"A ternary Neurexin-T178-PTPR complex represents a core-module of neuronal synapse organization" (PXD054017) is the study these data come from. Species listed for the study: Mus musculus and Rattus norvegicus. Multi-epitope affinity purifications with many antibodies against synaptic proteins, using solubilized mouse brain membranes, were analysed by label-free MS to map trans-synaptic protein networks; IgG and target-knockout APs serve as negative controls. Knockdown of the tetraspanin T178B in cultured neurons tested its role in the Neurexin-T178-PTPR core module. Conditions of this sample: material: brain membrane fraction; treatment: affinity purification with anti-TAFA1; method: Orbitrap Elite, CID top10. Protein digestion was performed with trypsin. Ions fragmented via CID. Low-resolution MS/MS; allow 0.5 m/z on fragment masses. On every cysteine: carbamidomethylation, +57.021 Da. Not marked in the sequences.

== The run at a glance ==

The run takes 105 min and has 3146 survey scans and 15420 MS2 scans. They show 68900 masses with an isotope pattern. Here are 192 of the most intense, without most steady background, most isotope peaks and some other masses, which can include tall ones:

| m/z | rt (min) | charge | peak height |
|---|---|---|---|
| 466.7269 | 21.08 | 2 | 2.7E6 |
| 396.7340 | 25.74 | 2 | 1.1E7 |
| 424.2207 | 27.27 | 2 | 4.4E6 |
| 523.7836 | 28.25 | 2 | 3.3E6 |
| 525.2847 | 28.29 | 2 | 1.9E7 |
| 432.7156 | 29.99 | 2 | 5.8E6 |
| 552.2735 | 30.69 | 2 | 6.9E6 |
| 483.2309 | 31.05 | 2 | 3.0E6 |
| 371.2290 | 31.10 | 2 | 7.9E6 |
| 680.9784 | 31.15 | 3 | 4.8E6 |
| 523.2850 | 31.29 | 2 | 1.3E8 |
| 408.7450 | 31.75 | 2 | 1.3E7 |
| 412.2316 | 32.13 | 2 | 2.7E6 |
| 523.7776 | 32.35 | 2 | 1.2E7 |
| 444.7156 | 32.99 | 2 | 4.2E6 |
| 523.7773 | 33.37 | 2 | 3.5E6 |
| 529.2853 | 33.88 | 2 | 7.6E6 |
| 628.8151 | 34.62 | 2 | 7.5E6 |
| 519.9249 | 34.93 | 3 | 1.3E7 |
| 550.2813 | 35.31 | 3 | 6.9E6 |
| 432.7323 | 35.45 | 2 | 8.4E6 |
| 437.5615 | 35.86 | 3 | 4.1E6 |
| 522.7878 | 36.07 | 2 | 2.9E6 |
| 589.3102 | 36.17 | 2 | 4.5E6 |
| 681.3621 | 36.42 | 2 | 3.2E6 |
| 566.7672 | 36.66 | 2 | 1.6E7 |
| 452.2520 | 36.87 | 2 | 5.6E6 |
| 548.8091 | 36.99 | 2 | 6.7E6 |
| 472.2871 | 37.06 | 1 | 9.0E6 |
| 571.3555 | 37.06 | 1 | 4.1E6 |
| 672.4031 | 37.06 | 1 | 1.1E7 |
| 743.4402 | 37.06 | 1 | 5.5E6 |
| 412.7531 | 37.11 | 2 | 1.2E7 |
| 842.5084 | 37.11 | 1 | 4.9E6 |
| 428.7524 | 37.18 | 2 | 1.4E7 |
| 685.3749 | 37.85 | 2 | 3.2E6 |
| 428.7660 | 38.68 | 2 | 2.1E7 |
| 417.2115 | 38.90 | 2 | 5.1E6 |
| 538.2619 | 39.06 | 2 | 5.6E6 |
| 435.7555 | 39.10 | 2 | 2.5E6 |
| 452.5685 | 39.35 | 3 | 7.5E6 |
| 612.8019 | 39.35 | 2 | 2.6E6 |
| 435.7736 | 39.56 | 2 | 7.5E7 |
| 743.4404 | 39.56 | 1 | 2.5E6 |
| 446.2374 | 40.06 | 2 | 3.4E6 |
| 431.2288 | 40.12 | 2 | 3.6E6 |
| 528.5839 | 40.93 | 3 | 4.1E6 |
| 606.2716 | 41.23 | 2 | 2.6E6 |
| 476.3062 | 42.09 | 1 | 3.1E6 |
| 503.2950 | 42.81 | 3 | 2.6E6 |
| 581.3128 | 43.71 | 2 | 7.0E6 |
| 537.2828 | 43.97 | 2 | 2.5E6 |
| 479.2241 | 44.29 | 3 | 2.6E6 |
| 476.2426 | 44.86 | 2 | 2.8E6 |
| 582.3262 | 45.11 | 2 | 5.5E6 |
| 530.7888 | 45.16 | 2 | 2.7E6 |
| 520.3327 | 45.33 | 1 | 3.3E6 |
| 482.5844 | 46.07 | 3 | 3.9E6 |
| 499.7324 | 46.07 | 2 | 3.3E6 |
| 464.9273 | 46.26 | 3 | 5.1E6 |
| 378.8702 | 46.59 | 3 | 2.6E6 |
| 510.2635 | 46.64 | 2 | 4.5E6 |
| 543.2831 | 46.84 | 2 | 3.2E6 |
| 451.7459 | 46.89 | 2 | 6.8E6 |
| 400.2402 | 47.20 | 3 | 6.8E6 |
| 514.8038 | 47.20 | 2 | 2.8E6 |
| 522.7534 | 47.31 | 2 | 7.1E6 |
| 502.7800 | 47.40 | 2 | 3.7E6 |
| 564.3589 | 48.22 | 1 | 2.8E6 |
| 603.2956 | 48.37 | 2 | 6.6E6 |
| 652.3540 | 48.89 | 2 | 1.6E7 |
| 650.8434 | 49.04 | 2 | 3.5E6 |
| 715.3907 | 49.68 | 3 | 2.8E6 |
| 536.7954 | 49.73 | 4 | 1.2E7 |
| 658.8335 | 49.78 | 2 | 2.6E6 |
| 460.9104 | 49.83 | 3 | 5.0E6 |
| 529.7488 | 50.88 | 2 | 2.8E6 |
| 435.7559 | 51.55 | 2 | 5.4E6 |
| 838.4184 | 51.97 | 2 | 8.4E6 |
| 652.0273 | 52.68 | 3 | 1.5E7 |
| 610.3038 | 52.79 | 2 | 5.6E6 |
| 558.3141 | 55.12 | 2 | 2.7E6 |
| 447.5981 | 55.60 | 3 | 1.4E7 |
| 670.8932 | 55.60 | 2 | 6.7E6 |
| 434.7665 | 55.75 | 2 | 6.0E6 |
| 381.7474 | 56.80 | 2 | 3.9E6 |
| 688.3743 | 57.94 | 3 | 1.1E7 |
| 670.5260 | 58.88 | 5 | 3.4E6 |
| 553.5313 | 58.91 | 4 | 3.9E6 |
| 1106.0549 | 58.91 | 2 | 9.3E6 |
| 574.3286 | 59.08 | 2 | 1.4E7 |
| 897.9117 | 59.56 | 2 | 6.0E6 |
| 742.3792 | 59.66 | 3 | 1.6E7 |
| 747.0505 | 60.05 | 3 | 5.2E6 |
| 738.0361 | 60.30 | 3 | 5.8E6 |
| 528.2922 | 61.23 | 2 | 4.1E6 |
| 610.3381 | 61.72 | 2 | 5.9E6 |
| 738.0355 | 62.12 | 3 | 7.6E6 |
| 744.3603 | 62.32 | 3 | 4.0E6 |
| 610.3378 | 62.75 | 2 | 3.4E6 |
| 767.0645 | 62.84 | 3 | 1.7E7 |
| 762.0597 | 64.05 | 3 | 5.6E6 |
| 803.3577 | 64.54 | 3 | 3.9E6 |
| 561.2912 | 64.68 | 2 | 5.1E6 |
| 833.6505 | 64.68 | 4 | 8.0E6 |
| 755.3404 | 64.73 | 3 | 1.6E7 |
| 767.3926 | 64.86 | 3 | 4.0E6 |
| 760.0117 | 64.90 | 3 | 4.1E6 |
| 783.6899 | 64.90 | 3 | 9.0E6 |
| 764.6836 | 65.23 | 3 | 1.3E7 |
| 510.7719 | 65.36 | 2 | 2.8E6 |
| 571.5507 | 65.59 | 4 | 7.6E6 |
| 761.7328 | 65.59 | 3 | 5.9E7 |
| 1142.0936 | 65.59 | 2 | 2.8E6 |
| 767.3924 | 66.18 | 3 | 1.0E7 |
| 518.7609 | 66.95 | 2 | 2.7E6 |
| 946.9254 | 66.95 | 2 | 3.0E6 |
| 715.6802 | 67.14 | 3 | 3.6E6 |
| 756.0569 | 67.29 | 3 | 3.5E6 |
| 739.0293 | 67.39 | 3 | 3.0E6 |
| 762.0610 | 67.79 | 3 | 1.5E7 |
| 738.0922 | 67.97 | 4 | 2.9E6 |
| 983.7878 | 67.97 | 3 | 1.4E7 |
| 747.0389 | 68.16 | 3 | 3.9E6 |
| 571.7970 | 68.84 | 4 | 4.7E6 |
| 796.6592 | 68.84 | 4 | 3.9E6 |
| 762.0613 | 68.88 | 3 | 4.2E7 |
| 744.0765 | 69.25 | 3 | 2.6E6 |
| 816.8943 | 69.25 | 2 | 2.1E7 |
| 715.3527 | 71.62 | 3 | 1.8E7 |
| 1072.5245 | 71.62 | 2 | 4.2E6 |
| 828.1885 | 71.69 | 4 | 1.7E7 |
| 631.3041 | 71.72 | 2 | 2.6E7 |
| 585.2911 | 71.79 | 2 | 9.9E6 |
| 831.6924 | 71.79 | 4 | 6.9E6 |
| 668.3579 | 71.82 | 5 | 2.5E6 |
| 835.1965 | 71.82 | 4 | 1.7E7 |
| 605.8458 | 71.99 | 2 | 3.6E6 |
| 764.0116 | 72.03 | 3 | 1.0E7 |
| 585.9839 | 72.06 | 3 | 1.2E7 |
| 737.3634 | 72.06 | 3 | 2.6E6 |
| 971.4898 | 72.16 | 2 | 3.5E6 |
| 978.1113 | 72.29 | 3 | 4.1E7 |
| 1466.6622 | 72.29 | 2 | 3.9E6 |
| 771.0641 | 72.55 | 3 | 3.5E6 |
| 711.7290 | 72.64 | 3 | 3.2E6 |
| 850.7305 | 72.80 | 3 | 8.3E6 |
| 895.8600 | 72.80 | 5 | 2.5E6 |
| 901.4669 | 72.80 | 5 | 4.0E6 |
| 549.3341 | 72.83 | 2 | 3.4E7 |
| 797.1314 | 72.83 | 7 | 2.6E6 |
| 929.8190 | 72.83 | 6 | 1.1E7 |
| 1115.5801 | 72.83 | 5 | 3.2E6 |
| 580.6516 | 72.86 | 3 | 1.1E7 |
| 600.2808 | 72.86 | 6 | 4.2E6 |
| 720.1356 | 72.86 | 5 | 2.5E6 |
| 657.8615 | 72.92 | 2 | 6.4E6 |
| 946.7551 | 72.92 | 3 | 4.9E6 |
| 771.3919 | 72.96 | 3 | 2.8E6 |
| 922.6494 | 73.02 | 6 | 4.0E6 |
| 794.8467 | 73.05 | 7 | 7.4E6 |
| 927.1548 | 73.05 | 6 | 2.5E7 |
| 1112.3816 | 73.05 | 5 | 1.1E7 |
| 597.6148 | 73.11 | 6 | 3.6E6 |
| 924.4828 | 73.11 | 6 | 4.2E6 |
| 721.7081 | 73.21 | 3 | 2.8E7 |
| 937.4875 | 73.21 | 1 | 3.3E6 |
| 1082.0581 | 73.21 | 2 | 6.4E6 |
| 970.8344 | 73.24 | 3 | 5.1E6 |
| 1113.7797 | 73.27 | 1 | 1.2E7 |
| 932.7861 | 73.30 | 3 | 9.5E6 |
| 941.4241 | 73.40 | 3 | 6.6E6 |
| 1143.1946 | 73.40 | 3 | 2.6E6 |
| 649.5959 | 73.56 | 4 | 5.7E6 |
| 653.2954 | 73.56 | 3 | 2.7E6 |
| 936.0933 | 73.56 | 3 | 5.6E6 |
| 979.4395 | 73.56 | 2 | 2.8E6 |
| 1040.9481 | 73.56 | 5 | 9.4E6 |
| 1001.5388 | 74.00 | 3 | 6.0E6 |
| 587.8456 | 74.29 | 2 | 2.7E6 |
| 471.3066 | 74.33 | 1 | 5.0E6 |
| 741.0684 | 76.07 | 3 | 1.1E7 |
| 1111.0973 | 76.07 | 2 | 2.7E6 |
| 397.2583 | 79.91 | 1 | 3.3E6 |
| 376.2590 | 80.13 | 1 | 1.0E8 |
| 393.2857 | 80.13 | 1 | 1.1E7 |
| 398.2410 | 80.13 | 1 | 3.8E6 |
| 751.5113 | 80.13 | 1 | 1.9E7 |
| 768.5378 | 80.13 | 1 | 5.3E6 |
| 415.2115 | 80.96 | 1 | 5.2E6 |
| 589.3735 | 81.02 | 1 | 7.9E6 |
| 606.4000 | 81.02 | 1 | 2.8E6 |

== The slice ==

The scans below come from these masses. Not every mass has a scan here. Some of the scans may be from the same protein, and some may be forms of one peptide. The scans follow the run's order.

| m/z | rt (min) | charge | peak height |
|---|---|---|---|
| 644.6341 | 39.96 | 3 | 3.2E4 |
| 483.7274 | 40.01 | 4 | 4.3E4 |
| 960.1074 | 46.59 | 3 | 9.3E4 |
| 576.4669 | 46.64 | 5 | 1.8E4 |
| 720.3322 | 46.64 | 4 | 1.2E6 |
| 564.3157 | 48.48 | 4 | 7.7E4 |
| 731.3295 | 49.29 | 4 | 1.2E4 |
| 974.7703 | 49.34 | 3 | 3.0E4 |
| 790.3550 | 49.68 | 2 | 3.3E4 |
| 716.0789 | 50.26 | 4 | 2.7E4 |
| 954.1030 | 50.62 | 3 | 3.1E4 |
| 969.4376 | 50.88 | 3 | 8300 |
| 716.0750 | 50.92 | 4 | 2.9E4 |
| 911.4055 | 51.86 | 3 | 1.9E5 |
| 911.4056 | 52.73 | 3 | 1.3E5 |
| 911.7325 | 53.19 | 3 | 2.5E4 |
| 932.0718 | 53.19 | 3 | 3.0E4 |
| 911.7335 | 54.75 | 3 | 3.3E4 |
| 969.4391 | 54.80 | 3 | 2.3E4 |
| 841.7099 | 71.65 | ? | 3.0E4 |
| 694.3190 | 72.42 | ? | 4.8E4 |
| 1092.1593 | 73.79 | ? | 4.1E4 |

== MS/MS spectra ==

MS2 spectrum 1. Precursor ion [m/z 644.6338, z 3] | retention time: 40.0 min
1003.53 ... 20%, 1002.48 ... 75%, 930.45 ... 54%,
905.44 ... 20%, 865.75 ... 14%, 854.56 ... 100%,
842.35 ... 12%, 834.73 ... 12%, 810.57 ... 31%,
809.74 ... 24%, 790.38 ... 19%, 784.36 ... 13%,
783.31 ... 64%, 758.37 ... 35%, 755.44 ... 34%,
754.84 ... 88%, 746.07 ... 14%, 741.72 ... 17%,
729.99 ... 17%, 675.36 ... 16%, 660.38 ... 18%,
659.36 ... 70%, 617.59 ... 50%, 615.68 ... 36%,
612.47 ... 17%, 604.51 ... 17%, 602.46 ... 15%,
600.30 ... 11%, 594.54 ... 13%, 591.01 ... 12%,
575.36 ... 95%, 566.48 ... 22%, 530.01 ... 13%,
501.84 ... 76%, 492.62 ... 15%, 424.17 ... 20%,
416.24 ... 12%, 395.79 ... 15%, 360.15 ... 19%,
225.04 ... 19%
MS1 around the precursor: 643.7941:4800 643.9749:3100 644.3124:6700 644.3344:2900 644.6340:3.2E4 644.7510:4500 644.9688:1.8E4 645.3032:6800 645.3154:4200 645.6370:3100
Putative peptide: SHAQPFDFPDDSQNAKK
Estimated confidence: 90%
Source protein: Gap junction alpha-1 protein (Gja1, P23242)
Peaks accounted for: 854.56 is y(15) 2+ | 575.36 is y(10) 2+ | 754.84 is y(13) 2+ | 501.84 is y(9) 2+ | 1002.48 is y(9) | 783.31 is b(7) | 930.45 is b(8) | 615.68 is y(16) 3+ | 566.48 is y(10)-H2O 2+ | 1003.53 is y(9) M+1 | 424.17 is b(4) | 905.44 is y(8) | 225.04 is b(2) | 790.38 is y(7) | 675.36 is y(6) | 395.79 is y(7) 2+ | 784.36 is b(7) M+1

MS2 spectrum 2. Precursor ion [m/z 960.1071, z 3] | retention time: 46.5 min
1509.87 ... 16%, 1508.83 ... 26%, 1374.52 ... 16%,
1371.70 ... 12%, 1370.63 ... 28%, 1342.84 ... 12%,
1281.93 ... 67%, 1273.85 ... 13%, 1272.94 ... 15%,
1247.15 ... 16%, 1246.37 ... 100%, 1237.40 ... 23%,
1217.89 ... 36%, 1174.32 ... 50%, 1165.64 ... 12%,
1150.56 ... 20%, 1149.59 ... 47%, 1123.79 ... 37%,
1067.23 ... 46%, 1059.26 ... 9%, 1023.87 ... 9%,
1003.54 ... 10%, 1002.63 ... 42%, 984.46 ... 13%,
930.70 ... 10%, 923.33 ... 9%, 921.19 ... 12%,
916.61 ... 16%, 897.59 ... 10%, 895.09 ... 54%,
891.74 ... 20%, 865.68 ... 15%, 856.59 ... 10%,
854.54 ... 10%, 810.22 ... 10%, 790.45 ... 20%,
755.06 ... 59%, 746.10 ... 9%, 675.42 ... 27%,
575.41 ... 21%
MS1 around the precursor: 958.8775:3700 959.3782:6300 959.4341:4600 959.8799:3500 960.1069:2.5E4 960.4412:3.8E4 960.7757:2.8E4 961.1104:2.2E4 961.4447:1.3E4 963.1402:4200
Against scan 1, the neutral mass is about 946.42 Da heavier. Recurring here: scan 1's y(6), y(7), y(9), y(10) 2+, y(13) 2+ and y(15) 2+. Moved by the same mass: scan 1's b(4) to 1370.63 (b(14) here).
Putative peptide: MGQAGSTISNSHAQPFDFPDDSQNAKK
Estimated confidence: 99%
Source protein: Gap junction alpha-1 protein (Gja1, P23242)
Peaks accounted for: 1246.37 is y(23) 2+ | 1281.93 is y(24) 2+ | 755.06 is y(13) 2+ | 1174.32 is y(21) 2+ | 1149.59 is y(10) | 1067.23 is y(19) 2+ | 1002.63 is y(9) | 1123.79 is y(20) 2+ | 1217.89 is y(22) 2+ | 1370.63 is b(14) | 675.42 is y(6) | 1508.83 is y(13) | 575.41 is y(10) 2+ | 1150.56 is y(10) M+1 | 790.45 is y(7) | 1374.52 is y(26) 2+ | 1509.87 is y(13) M+1 | 916.61 is y(26) 3+ | 865.68 is b(17) 2+ | 984.46 is y(9)-H2O | 1371.70 is b(14) M+1 | 856.59 is b(17)-H2O 2+ | 897.59 is y(25) 3+ | 1003.54 is y(9) M+1 | 854.54 is y(15) 2+ | 1023.87 is y(18) 2+ | 923.33 is y(16) 2+ | 746.10 is y(13)-H2O 2+

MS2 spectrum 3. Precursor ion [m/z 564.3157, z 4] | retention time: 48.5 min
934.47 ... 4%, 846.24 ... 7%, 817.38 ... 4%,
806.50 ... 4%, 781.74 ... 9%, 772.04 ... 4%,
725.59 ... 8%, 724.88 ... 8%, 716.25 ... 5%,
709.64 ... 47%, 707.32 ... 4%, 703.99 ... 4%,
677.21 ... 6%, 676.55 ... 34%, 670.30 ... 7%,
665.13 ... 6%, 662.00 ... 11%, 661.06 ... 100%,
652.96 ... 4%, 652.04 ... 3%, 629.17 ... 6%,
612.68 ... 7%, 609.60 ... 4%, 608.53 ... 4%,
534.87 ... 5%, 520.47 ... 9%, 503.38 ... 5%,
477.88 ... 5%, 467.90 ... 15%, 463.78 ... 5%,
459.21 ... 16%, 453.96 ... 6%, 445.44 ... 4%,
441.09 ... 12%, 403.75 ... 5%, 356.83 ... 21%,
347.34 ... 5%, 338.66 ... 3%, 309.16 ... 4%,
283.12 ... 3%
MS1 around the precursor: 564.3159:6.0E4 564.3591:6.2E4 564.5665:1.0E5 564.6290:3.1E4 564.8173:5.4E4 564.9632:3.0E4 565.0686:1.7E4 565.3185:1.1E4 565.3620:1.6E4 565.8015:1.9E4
Putative peptide: KVAAGHELQPLAIVDQRPS[Dehydrated]SR
Estimated confidence: 40%
Also possible: KVAAGHELQPLAIVDQRPSS[Dehydrated]R (40%); something unlisted (20%)
The peaks do not settle the modification site.
Source protein: Gap junction alpha-1 protein (Gja1, P23242)
Peaks accounted for (first sequence): 661.06 is y(12) 2+ | 709.64 is y(20) 3+ | 676.55 is y(19) 3+ | 356.83 is y(6) 2+ | 467.90 is b(9) 2+ | 441.09 is y(12) 3+ | 781.74 is y(14) 2+ | 520.47 is y(9) 2+ | 724.88 is y(13) 2+ | 846.24 is y(15) 2+ | 934.47 is b(9) | 806.50 is b(8) | 608.53 is b(12) 2+ | 772.04 is b(15) 2+

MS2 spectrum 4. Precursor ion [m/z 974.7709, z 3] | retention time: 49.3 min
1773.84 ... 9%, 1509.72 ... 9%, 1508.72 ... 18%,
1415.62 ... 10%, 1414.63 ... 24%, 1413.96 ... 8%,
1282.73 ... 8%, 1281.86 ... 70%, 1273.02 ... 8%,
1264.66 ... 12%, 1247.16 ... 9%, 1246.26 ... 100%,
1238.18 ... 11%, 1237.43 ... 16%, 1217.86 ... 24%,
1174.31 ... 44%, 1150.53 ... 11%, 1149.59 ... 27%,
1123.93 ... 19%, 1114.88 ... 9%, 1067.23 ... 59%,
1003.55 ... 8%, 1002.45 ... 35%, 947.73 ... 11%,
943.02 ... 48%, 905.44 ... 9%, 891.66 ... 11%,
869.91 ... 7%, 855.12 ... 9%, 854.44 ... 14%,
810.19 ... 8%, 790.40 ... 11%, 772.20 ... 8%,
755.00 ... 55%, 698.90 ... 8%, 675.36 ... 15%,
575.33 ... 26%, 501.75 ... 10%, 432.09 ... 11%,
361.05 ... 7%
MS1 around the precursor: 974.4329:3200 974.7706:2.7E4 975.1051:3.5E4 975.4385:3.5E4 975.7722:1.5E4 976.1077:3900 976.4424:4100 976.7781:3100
Compared with scan 2, the neutral mass is about 43.99 Da heavier. Recurring here: that scan's y(13), y(13) 2+, y(15) 2+, y(20) 2+, y(21) 2+, y(22) 2+, y(23) 2+ and y(24) 2+. Shifted by that mass: that scan's b(14) to 1414.63.
Putative peptide: [Formyl]-M[Oxidation]GQAGSTISNSHAQPFDFPDDSQNAKK
Estimated confidence: 85%
Also possible: something unlisted (15%)
Source protein: Gap junction alpha-1 protein (Gja1, P23242)
Peaks accounted for: 1246.26 is y(23) 2+ | 1281.86 is y(24) 2+ | 1067.23 is y(19) 2+ or b(20) 2+ | 755.00 is y(13) 2+ | 1174.31 is y(21) 2+ | 1002.45 is y(9) | 1149.59 is y(10) | 575.33 is y(10) 2+ | 1414.63 is b(14) | 1217.86 is y(22) 2+ | 1123.93 is y(20) 2+ | 1508.72 is y(13) | 675.36 is y(6) | 854.44 is y(15) 2+ | 1264.66 is y(11) | 790.40 is y(7) or b(8) | 432.09 is b(4) | 1150.53 is y(10) M+1 | 501.75 is y(9) 2+ | 1415.62 is b(14) M+1 | 1509.72 is y(13) M+1 | 1773.84 is b(17) | 905.44 is y(8) | 1003.55 is y(9) M+1 | 772.20 is b(8)-H2O | 698.90 is b(14)-H2O 2+ | 361.05 is b(3)

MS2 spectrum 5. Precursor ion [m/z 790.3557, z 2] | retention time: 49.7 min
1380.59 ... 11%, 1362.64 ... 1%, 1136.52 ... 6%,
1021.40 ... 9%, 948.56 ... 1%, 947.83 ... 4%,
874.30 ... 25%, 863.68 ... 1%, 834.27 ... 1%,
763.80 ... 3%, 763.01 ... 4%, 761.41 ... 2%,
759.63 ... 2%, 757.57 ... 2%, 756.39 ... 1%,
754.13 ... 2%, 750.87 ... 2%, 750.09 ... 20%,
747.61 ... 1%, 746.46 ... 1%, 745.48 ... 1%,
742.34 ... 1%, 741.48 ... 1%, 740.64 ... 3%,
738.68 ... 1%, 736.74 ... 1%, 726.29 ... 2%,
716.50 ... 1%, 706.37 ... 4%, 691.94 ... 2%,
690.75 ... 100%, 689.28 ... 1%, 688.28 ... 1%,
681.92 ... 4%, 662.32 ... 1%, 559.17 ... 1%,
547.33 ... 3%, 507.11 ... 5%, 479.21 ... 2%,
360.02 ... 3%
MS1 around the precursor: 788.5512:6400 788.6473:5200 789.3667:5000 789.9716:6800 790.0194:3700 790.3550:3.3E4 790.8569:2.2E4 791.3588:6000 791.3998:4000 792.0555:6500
Putative peptide: AQPFDFPDDSQNAK
Estimated confidence: 99%
Source protein: Gap junction alpha-1 protein (Gja1, P23242)
Peaks accounted for: 690.75 is y(12) 2+ | 874.30 is y(8) | 1380.59 is y(12) | 1021.40 is y(9) | 1136.52 is y(10) | 706.37 is b(6) | 547.33 is y(5) | 662.32 is y(6) | 689.28 is b(6)-NH3

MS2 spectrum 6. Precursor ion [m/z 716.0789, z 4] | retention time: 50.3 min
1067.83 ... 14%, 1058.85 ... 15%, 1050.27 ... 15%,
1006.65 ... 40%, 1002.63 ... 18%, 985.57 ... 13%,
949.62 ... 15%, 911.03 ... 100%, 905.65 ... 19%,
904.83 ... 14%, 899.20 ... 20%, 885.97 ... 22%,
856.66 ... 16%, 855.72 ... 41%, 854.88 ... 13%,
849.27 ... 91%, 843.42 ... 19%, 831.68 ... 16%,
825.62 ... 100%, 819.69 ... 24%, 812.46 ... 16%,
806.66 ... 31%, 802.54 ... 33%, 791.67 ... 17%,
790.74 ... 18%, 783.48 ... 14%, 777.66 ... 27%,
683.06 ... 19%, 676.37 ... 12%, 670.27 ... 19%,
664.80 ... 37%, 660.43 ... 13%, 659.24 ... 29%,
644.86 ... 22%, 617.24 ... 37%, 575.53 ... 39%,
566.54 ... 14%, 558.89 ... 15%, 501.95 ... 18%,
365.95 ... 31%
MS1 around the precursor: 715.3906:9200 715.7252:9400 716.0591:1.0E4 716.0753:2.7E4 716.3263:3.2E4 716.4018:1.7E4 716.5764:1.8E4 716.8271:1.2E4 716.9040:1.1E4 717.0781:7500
Putative peptide: MGQAGSTISN[Ammonia-loss]SHAQPFDFPDDSQNAKK
Estimated confidence: 15%
Also possible: MGQAGSTISNSHAQ[Ammonia-loss]PFDFPDDSQNAKK (10%); MGQ[Ammonia-loss]AGSTISNSHAQPFDFPDDSQNAKK (10%); something unlisted (65%)
The peaks do not settle the modification site.
Source protein: Gap junction alpha-1 protein (Gja1, P23242), if the peptide is right
Peaks accounted for (first sequence): 825.62 is y(23) 3+ | 911.03 is y(26) 3+ | 849.27 is y(24) 3+ | 575.53 is y(10) 2+ | 806.66 is y(22) 3+ | 777.66 is y(21) 3+ | 905.65 is y(8) | 790.74 is y(7) or b(16)-H2O 2+ | 1002.63 is y(9) | 501.95 is y(9) 2+ | 1058.85 is y(19) 2+ | 854.88 is y(15) 2+ | 985.57 is y(9)-NH3

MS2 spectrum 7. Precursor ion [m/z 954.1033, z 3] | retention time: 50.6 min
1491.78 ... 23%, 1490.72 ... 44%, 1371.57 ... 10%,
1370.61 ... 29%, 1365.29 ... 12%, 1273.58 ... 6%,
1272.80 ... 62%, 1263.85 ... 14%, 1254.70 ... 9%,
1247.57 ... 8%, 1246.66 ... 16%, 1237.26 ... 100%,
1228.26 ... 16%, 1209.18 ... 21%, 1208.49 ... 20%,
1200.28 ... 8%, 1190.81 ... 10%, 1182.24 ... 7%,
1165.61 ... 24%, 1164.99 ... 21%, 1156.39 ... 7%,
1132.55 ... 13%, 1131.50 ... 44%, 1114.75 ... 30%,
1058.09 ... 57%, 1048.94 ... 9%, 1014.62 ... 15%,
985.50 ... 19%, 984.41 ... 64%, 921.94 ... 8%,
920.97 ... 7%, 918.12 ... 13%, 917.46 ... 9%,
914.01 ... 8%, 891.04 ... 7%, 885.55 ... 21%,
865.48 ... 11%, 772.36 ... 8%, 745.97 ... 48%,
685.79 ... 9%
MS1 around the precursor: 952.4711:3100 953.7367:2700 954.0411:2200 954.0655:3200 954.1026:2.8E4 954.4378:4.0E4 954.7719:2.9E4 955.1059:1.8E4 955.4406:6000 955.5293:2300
Putative peptide: MGQAGSTISNSHAQPFDFPDDS[Dehydrated]QNAKK
Estimated confidence: 40%
Also possible: MGQAGSTISNSHAQPFDFPDD[Dehydrated]SQNAKK (35%); MGQAGSTISNSHAQPFDFPD[Dehydrated]DSQNAKK (10%); something unlisted (15%)
The peaks do not settle the modification site.
Source protein: Gap junction alpha-1 protein (Gja1, P23242)
Peaks accounted for (first sequence): 1237.26 is y(23) 2+ | 984.41 is y(9) | 1272.80 is y(24) 2+ | 1058.09 is y(19) 2+ | 745.97 is y(13) 2+ | 1490.72 is y(13) | 1131.50 is y(10) | 1114.75 is y(20) 2+ | 1370.61 is b(14) | 1491.78 is y(13) M+1 | 1164.99 is y(21) 2+ | 1208.49 is y(22) 2+ | 985.50 is y(9) M+1 | 1228.26 is y(23)-H2O 2+ | 1246.66 is y(11) | 1014.62 is y(18) 2+ | 1132.55 is y(10) M+1 | 1365.29 is y(26) 2+ | 865.48 is b(17) 2+ | 1371.57 is b(14) M+1 | 685.79 is b(14) 2+ | 1048.94 is y(19)-H2O 2+ | 914.01 is y(16) 2+ | 772.36 is y(7) | 1247.57 is y(11) M+1

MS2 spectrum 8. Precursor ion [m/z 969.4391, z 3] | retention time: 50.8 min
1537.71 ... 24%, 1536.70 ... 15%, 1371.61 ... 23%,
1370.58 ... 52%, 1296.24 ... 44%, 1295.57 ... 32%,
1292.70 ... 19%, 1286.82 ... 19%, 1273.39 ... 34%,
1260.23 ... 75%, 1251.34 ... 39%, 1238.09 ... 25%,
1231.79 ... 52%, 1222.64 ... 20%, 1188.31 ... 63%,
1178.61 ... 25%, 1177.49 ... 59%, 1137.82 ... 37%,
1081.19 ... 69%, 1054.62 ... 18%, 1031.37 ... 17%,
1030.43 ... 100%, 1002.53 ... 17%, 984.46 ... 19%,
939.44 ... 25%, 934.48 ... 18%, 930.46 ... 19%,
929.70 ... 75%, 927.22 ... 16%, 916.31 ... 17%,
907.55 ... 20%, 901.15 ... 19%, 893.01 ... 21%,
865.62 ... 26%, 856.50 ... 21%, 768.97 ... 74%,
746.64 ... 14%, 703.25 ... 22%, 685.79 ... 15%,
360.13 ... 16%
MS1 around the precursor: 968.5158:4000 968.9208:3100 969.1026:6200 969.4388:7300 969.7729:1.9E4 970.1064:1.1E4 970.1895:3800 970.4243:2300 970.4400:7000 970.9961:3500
Putative peptide: MGQAGSTISNSHAQPFDFPDDSQNAK[Formyl]K
Estimated confidence: 30%
Also possible: MGQAGSTISNSHAQPFDFPDDS[Formyl]QNAKK (10%); something unlisted (60%)
The peaks do not settle the modification site.
Source protein: Gap junction alpha-1 protein (Gja1, P23242), if the peptide is right
Peaks accounted for (first sequence): 1030.43 is y(9) | 1260.23 is y(23) 2+ | 768.97 is y(13) 2+ | 1081.19 is y(19) 2+ | 1188.31 is y(21) 2+ | 1177.49 is y(10) | 1370.58 is b(14) | 1231.79 is y(22) 2+ | 1137.82 is y(20) 2+ | 1295.57 is y(24) 2+ | 865.62 is b(17) 2+ | 1178.61 is y(10) M+1 | 1371.61 is b(14) M+1 | 703.25 is y(6) | 856.50 is b(17)-H2O 2+ | 1222.64 is y(22)-H2O 2+ | 1292.70 is y(11) | 1286.82 is y(24)-H2O 2+ | 916.31 is y(8)-NH3 | 1031.37 is y(9) M+1 | 360.13 is a(4) | 1536.70 is y(13) | 685.79 is b(14) 2+

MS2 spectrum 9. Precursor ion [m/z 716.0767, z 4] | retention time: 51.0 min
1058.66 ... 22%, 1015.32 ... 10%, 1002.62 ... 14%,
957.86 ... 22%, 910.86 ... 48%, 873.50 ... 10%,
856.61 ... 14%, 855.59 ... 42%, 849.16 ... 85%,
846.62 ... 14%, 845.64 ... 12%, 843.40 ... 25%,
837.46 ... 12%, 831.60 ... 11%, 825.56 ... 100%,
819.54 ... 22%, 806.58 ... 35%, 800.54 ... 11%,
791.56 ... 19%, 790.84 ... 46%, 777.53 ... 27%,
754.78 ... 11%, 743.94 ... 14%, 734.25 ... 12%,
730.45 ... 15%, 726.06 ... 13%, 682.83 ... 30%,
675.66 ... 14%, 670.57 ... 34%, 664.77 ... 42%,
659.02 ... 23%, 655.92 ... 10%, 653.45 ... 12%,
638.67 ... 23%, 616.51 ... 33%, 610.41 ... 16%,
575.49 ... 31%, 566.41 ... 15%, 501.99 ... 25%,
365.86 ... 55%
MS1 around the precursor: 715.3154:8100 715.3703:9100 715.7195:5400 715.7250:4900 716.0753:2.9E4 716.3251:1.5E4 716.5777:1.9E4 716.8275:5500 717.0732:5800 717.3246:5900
Putative peptide: MGQAGSTISNSHAQ[Ammonia-loss]PFDFPDDSQNAKK
Estimated confidence: 50%
Also possible: MGQAGSTISN[Ammonia-loss]SHAQPFDFPDDSQNAKK (15%); something unlisted (35%)
The peaks do not settle the modification site.
Source protein: Gap junction alpha-1 protein (Gja1, P23242), if the peptide is right
Peaks accounted for (first sequence): 825.56 is y(23) 3+ | 849.16 is y(24) 3+ | 910.86 is y(26) 3+ | 806.58 is y(22) 3+ | 575.49 is y(10) 2+ | 777.53 is y(21) 3+ | 501.99 is y(9) 2+ | 1058.66 is y(19) 2+ | 957.86 is y(17) 2+ | 743.94 is y(20) 3+ | 1002.62 is y(9) | 726.06 is b(15) 2+ | 754.78 is y(13) 2+ | 1015.32 is y(18) 2+

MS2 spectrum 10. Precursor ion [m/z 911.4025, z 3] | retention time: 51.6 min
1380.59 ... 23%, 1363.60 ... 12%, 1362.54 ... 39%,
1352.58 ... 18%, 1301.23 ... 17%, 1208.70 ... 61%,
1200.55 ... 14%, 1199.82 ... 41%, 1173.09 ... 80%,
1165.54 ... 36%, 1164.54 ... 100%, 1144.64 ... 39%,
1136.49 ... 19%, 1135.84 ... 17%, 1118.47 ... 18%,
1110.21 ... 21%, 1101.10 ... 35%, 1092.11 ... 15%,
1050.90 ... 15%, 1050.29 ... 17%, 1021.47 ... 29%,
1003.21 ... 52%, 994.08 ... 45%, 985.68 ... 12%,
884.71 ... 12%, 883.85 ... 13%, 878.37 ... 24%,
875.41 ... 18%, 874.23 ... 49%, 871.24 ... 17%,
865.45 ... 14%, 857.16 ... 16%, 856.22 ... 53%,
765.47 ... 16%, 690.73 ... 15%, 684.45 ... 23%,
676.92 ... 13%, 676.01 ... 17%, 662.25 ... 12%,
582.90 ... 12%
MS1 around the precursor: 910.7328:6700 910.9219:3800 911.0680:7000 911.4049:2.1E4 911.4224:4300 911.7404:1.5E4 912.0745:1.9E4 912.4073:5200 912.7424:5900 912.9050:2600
Putative peptide: MGQAGSTIS[Dehydrated]NSHAQPFDFPDDSQNAK
Estimated confidence: 15%
Also possible: MGQAGSTISNS[Dehydrated]HAQPFDFPDDSQNAK (15%); something unlisted (70%)
The peaks do not settle the modification site.
Source protein: Gap junction alpha-1 protein (Gja1, P23242), if the peptide is right
Peaks accounted for (first sequence): 1173.09 is y(22) 2+ | 1208.70 is y(23) 2+ | 856.22 is b(17) 2+ | 874.23 is y(8) | 994.08 is y(18) 2+ | 1144.64 is y(21) 2+ | 1362.54 is y(12)-H2O | 1101.10 is y(20) 2+ | 1021.47 is y(9) | 1380.59 is y(12) | 1136.49 is y(10) | 1352.58 is b(14) | 1118.47 is y(10)-H2O | 875.41 is y(8) M+1 | 1050.29 is y(19) 2+ | 1301.23 is y(25) 2+ | 690.73 is y(12) 2+ | 1092.11 is y(20)-H2O 2+ | 662.25 is y(6)

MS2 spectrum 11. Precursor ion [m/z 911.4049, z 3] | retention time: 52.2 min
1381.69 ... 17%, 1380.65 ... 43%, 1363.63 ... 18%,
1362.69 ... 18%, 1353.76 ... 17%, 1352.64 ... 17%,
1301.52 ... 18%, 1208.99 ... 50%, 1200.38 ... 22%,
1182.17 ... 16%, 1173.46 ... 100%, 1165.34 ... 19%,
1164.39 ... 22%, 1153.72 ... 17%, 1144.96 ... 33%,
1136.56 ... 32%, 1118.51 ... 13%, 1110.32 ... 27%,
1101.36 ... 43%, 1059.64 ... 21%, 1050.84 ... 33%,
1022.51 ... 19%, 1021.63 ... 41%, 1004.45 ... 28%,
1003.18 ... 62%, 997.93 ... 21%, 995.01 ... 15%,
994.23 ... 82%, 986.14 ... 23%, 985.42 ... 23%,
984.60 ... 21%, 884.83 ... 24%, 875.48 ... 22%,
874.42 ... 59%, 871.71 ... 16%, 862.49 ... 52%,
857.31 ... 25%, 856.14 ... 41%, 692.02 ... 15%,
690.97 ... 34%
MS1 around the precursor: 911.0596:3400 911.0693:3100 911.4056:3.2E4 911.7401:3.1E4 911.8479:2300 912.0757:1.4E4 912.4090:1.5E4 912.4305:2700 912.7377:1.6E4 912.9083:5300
Putative peptide: MGQAGST[Dehydrated]ISNSHAQPFDFPDDSQNAK
Estimated confidence: 15%
Also possible: MGQAGS[Dehydrated]TISNSHAQPFDFPDDSQNAK (10%); MGQAGSTIS[Dehydrated]NSHAQPFDFPDDSQNAK (5%); MGQAGSTISNS[Dehydrated]HAQPFDFPDDSQNAK (5%); something unlisted (65%)
The peaks do not settle the modification site.
Source protein: Gap junction alpha-1 protein (Gja1, P23242), if the peptide is right
Peaks accounted for (first sequence): 1173.46 is y(22) 2+ | 1003.18 is y(18) 2+ | 874.42 is y(8) | 1208.99 is y(23) 2+ | 1380.65 is y(12) | 1101.36 is y(20) 2+ | 1021.63 is y(9) | 690.97 is y(12) 2+ | 1144.96 is y(21) 2+ | 1136.56 is y(10) | 1004.45 is y(9)-NH3 | 875.48 is y(8) M+1 | 1059.64 is y(19) 2+ | 1022.51 is y(9) M+1 | 1362.69 is y(12)-H2O | 1301.52 is y(25) 2+ | 1363.63 is y(12)-H2O M+1 | 1352.64 is b(14) | 1381.69 is y(12) M+1 | 1153.72 is b(12) | 1353.76 is b(14) M+1 | 1118.51 is y(10)-H2O

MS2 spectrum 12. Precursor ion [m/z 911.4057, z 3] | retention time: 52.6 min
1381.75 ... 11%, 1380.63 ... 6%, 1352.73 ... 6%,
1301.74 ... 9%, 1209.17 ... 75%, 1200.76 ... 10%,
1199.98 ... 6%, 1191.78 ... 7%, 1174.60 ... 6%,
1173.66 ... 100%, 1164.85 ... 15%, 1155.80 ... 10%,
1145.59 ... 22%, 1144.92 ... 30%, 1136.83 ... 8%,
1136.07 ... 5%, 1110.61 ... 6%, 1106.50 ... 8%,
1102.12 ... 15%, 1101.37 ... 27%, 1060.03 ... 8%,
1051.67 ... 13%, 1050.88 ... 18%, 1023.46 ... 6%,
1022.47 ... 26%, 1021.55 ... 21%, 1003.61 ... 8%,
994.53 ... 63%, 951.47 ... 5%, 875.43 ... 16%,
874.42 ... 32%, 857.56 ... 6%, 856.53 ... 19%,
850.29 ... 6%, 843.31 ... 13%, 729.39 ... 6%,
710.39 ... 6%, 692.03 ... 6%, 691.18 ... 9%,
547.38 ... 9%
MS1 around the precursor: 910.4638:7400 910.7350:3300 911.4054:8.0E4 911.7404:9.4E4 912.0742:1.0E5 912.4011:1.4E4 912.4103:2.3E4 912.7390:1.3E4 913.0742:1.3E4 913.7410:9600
Putative peptide: MGQAGSTISNS[Dehydrated]HAQPFDFPDDSQNAK
Estimated confidence: 10%
Also possible: MGQAGSTIS[Dehydrated]NSHAQPFDFPDDSQNAK (10%); MGQAGST[Dehydrated]ISNSHAQPFDFPDDSQNAK (10%); something unlisted (70%)
The peaks do not settle the modification site.
Source protein: Gap junction alpha-1 protein (Gja1, P23242), if the peptide is right
Peaks accounted for (first sequence): 874.42 is y(8) | 1144.92 is y(21) 2+ | 1101.37 is y(20) 2+ | 1021.55 is y(9) | 856.53 is b(17) 2+ or y(8)-H2O | 1050.88 is y(19) 2+ | 875.43 is y(8) M+1 | 547.38 is y(5) | 691.18 is y(12) 2+ | 1003.61 is y(9)-H2O | 1352.73 is b(14) | 1380.63 is y(12) | 729.39 is b(8)-NH3

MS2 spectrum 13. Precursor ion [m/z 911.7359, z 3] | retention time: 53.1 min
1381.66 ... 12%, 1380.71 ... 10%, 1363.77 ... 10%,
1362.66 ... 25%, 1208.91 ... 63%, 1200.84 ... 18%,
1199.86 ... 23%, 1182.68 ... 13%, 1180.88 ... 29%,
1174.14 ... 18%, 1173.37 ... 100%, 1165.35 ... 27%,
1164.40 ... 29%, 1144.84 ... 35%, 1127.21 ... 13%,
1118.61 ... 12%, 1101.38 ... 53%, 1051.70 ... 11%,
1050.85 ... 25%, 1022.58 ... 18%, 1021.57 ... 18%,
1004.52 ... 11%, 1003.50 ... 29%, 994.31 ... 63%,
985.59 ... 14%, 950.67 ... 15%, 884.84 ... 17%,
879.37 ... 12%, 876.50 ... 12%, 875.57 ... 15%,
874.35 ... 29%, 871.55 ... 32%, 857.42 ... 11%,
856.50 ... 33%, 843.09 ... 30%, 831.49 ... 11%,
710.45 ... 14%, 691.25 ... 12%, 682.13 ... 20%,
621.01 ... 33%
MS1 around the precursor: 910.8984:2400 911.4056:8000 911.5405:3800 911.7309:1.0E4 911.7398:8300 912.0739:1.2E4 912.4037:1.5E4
Putative peptide: MGQAGSTISN[Ammonia-loss]SHAQPFDFPDDSQNAK
Estimated confidence: 20%
Also possible: MGQAGSTISNSHAQ[Ammonia-loss]PFDFPDDSQNAK (15%); something unlisted (65%)
The peaks do not settle the modification site.
Source protein: Gap junction alpha-1 protein (Gja1, P23242), if the peptide is right
Peaks accounted for (first sequence): 1173.37 is y(22) 2+ | 994.31 is y(18) 2+ | 1208.91 is y(23) 2+ | 1101.38 is y(20) 2+ | 1144.84 is y(21) 2+ | 874.35 is y(8) | 1003.50 is y(9)-H2O | 1362.66 is y(12)-H2O | 1050.85 is y(19) 2+ | 1021.57 is y(9) | 985.59 is y(18)-H2O 2+ | 1004.52 is y(9)-H2O M+1 | 1363.77 is y(12)-H2O M+1 | 1380.71 is y(12)

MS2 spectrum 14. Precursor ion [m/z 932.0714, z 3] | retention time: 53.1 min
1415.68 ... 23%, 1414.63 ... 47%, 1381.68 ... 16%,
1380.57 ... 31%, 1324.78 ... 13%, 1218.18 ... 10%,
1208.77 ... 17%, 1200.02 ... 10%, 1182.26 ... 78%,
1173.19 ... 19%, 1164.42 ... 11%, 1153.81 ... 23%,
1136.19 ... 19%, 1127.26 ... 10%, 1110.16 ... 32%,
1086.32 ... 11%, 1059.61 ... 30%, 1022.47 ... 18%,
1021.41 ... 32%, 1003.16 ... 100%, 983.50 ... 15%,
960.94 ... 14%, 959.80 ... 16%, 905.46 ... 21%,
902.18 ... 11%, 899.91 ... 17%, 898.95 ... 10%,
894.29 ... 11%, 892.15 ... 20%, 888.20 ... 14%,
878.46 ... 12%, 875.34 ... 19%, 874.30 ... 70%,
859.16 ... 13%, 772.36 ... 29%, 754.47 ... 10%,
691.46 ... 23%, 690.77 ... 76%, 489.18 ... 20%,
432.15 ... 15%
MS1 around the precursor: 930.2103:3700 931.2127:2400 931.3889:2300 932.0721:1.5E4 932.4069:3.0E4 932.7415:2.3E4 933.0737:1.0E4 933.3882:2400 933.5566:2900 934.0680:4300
Against scan 4, the neutral mass is about 128.10 Da lighter. The peaks in common include scan 4's b(4) and b(14). Shifted by that mass, divided by the ion's charge: scan 4's y(9) to 874.30 (y(8) here), y(10) to 1021.41 (y(9) here), y(13) to 1380.57 (y(12) here), y(13) 2+ to 690.77 (y(12) 2+ here), y(20) 2+ to 1059.61 (y(19) 2+ here).
Putative peptide: [Formyl]-M[Oxidation]GQAGSTISNSHAQPFDFPDDSQNAK
Estimated confidence: 85%
Also possible: something unlisted (15%)
Source protein: Gap junction alpha-1 protein (Gja1, P23242)
Peaks accounted for: 1003.16 is y(18) 2+ | 1182.26 is y(22) 2+ | 690.77 is y(12) 2+ | 874.30 is y(8) | 1414.63 is b(14) | 1021.41 is y(9) | 1110.16 is y(20) 2+ | 1380.57 is y(12) | 1059.61 is y(19) 2+ | 772.36 is b(8)-H2O | 1153.81 is y(21) 2+ | 1415.68 is b(14) M+1 | 489.18 is b(5) | 875.34 is y(8) M+1 | 1173.19 is y(22)-H2O 2+ | 1022.47 is y(9) M+1 | 1381.68 is y(12) M+1 | 959.80 is y(17) 2+ | 432.15 is b(4) | 1324.78 is b(25) 2+ | 859.16 is y(15) 2+ | 878.46 is b(17)-H2O 2+ | 902.18 is y(16) 2+

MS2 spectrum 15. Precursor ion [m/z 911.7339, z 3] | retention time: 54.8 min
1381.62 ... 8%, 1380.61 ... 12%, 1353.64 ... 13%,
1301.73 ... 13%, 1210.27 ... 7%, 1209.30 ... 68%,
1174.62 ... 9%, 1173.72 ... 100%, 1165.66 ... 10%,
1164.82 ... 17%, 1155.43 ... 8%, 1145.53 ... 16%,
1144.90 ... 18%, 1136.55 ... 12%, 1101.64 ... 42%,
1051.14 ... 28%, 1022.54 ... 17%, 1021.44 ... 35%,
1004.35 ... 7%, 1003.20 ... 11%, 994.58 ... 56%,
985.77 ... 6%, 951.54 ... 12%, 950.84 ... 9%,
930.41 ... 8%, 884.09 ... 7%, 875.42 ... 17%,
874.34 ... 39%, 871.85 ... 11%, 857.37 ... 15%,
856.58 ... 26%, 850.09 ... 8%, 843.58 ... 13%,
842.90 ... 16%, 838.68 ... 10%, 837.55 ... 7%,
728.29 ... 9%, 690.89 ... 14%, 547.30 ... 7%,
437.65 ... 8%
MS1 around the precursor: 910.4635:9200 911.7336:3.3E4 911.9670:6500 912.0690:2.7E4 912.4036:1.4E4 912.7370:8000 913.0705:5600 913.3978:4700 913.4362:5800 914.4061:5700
Against scan 2, this peptide measures about 145.12 Da lighter. Moved by the same mass, divided by the ion's charge: scan 2's y(18) 2+ to 950.84 (y(17) 2+ here), y(19) 2+ to 994.58 (y(18) 2+ here), y(20) 2+ to 1051.14 (y(19) 2+ here), y(21) 2+ to 1101.64 (y(20) 2+ here), y(22) 2+ to 1144.90 (y(21) 2+ here).
Putative peptide: MGQAGSTISNSHAQ[Ammonia-loss]PFDFPDDSQNAK
Estimated confidence: 55%
Also possible: MGQAGSTISN[Ammonia-loss]SHAQPFDFPDDSQNAK (15%); something unlisted (30%)
The peaks do not settle the modification site.
Source protein: Gap junction alpha-1 protein (Gja1, P23242), if the peptide is right
Peaks accounted for (first sequence): 1173.72 is y(22) 2+ | 1209.30 is y(23) 2+ | 994.58 is y(18) 2+ | 1101.64 is y(20) 2+ | 874.34 is y(8) | 1021.44 is y(9) | 1051.14 is y(19) 2+ | 1144.90 is y(21) 2+ | 1022.54 is y(9) M+1 | 875.42 is y(8) M+1 | 690.89 is y(12) 2+ | 1301.73 is y(25) 2+ | 1353.64 is b(14) | 1136.55 is y(10) | 1380.61 is y(12) | 950.84 is y(17) 2+ | 728.29 is b(8)-H2O | 1381.62 is y(12) M+1 | 437.65 is y(8) 2+ | 547.30 is y(5)

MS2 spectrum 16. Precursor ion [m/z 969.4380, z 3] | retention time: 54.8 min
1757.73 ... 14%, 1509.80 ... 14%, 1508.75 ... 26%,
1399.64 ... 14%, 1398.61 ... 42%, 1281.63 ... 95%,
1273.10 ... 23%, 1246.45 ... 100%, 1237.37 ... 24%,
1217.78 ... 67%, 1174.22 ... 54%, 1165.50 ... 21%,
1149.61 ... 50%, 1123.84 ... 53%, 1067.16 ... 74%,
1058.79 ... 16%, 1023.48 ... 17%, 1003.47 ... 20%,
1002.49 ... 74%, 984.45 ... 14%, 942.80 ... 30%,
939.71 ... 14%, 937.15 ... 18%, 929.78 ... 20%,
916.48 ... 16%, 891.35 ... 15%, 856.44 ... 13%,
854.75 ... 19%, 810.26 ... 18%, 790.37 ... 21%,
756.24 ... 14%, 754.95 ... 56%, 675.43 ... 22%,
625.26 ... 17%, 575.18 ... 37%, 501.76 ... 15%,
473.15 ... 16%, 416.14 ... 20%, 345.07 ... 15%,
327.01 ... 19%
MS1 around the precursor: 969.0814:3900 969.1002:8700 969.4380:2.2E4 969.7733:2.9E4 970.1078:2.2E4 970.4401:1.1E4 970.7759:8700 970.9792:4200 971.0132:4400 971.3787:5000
Compared with scan 4, the neutral mass is about 16.00 Da lighter. Recurring here: that scan's y(10) 2+, y(13), y(13) 2+, y(20) 2+, y(21) 2+, y(22) 2+, y(23) 2+ and y(24) 2+. Moved by the same mass: that scan's b(3) to 345.07, b(4) to 416.14, b(14) to 1398.61, b(17) to 1757.73.
Putative peptide: [Formyl]-MGQAGSTISNSHAQPFDFPDDSQNAKK
Estimated confidence: 90%
Source protein: Gap junction alpha-1 protein (Gja1, P23242)
Peaks accounted for: 1246.45 is y(23) 2+ | 1281.63 is y(24) 2+ | 1002.49 is y(9) | 1067.16 is y(19) 2+ | 1217.78 is y(22) 2+ | 754.95 is y(13) 2+ | 1174.22 is y(21) 2+ | 1123.84 is y(20) 2+ | 1149.61 is y(10) | 1398.61 is b(14) | 575.18 is y(10) 2+ | 1508.75 is y(13) | 675.43 is y(6) | 790.37 is y(7) | 1165.50 is y(21)-NH3 2+ or y(21)-H2O 2+ | 416.14 is b(4) | 1003.47 is y(9) M+1 | 854.75 is y(15) 2+ or y(24) 3+ | 1023.48 is y(18) 2+ | 916.48 is y(26) 3+ | 473.15 is b(5) | 1058.79 is b(20) 2+ or y(19)-NH3 2+ | 345.07 is b(3) | 501.76 is y(9) 2+ | 1399.64 is b(14) M+1 | 756.24 is b(8)-H2O | 1757.73 is b(17) | 1509.80 is y(13) M+1 | 984.45 is y(9)-H2O

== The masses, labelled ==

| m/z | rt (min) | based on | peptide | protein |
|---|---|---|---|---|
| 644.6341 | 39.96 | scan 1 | SHAQPFDFPDDSQNAKK | Gja1 |
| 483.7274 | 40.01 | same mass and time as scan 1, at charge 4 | SHAQPFDFPDDSQNAKK | Gja1 |
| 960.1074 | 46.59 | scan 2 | MGQAGSTISNSHAQPFDFPDDSQNAKK | Gja1 |
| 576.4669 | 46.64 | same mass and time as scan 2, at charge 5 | MGQAGSTISNSHAQPFDFPDDSQNAKK | Gja1 |
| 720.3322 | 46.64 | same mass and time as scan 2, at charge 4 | MGQAGSTISNSHAQPFDFPDDSQNAKK | Gja1 |
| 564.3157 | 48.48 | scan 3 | KVAAGHELQPLAIVDQRPS[Dehydrated]SR (site uncertain) | Gja1 |
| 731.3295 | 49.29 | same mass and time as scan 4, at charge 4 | [Formyl]-M[Oxidation]GQAGSTISNSHAQPFDFPDDSQNAKK | Gja1 |
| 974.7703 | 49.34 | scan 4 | [Formyl]-M[Oxidation]GQAGSTISNSHAQPFDFPDDSQNAKK | Gja1 |
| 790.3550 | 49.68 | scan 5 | AQPFDFPDDSQNAK | Gja1 |
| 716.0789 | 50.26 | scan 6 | MGQAGSTISN[Ammonia-loss]SHAQPFDFPDDSQNAKK (only a guess) | Gja1, if the peptide is right |
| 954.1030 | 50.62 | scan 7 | MGQAGSTISNSHAQPFDFPDDS[Dehydrated]QNAKK (site uncertain) | Gja1 |
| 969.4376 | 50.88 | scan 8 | MGQAGSTISNSHAQPFDFPDDSQNAK[Formyl]K (only a guess) | Gja1, if the peptide is right |
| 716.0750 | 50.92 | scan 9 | MGQAGSTISNSHAQ[Ammonia-loss]PFDFPDDSQNAKK (only a guess) | Gja1, if the peptide is right |
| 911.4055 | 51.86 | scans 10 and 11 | MGQAGSTIS[Dehydrated]NSHAQPFDFPDDSQNAK (only a guess) | Gja1, if the peptide is right |
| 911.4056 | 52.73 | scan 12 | MGQAGSTISNS[Dehydrated]HAQPFDFPDDSQNAK (only a guess) | Gja1, if the peptide is right |
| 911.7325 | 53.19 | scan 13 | MGQAGSTISN[Ammonia-loss]SHAQPFDFPDDSQNAK (only a guess) | Gja1, if the peptide is right |
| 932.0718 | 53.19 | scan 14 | [Formyl]-M[Oxidation]GQAGSTISNSHAQPFDFPDDSQNAK | Gja1 |
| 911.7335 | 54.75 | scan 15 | MGQAGSTISNSHAQ[Ammonia-loss]PFDFPDDSQNAK (uncertain) | Gja1, if the peptide is right |
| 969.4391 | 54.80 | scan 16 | [Formyl]-MGQAGSTISNSHAQPFDFPDDSQNAKK | Gja1 |
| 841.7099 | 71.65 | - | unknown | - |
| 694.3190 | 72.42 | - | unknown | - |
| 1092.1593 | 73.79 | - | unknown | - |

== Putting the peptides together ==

- Scans 1, 2, 3, 4, 5, 7, 14 and 16: 5 peptides of Gap junction alpha-1 protein (Gja1, P23242). These scans cover residues 320-366 of its 382 residues. Scans 6, 8, 9, 10, 11, 12, 13 and 15 may belong here too.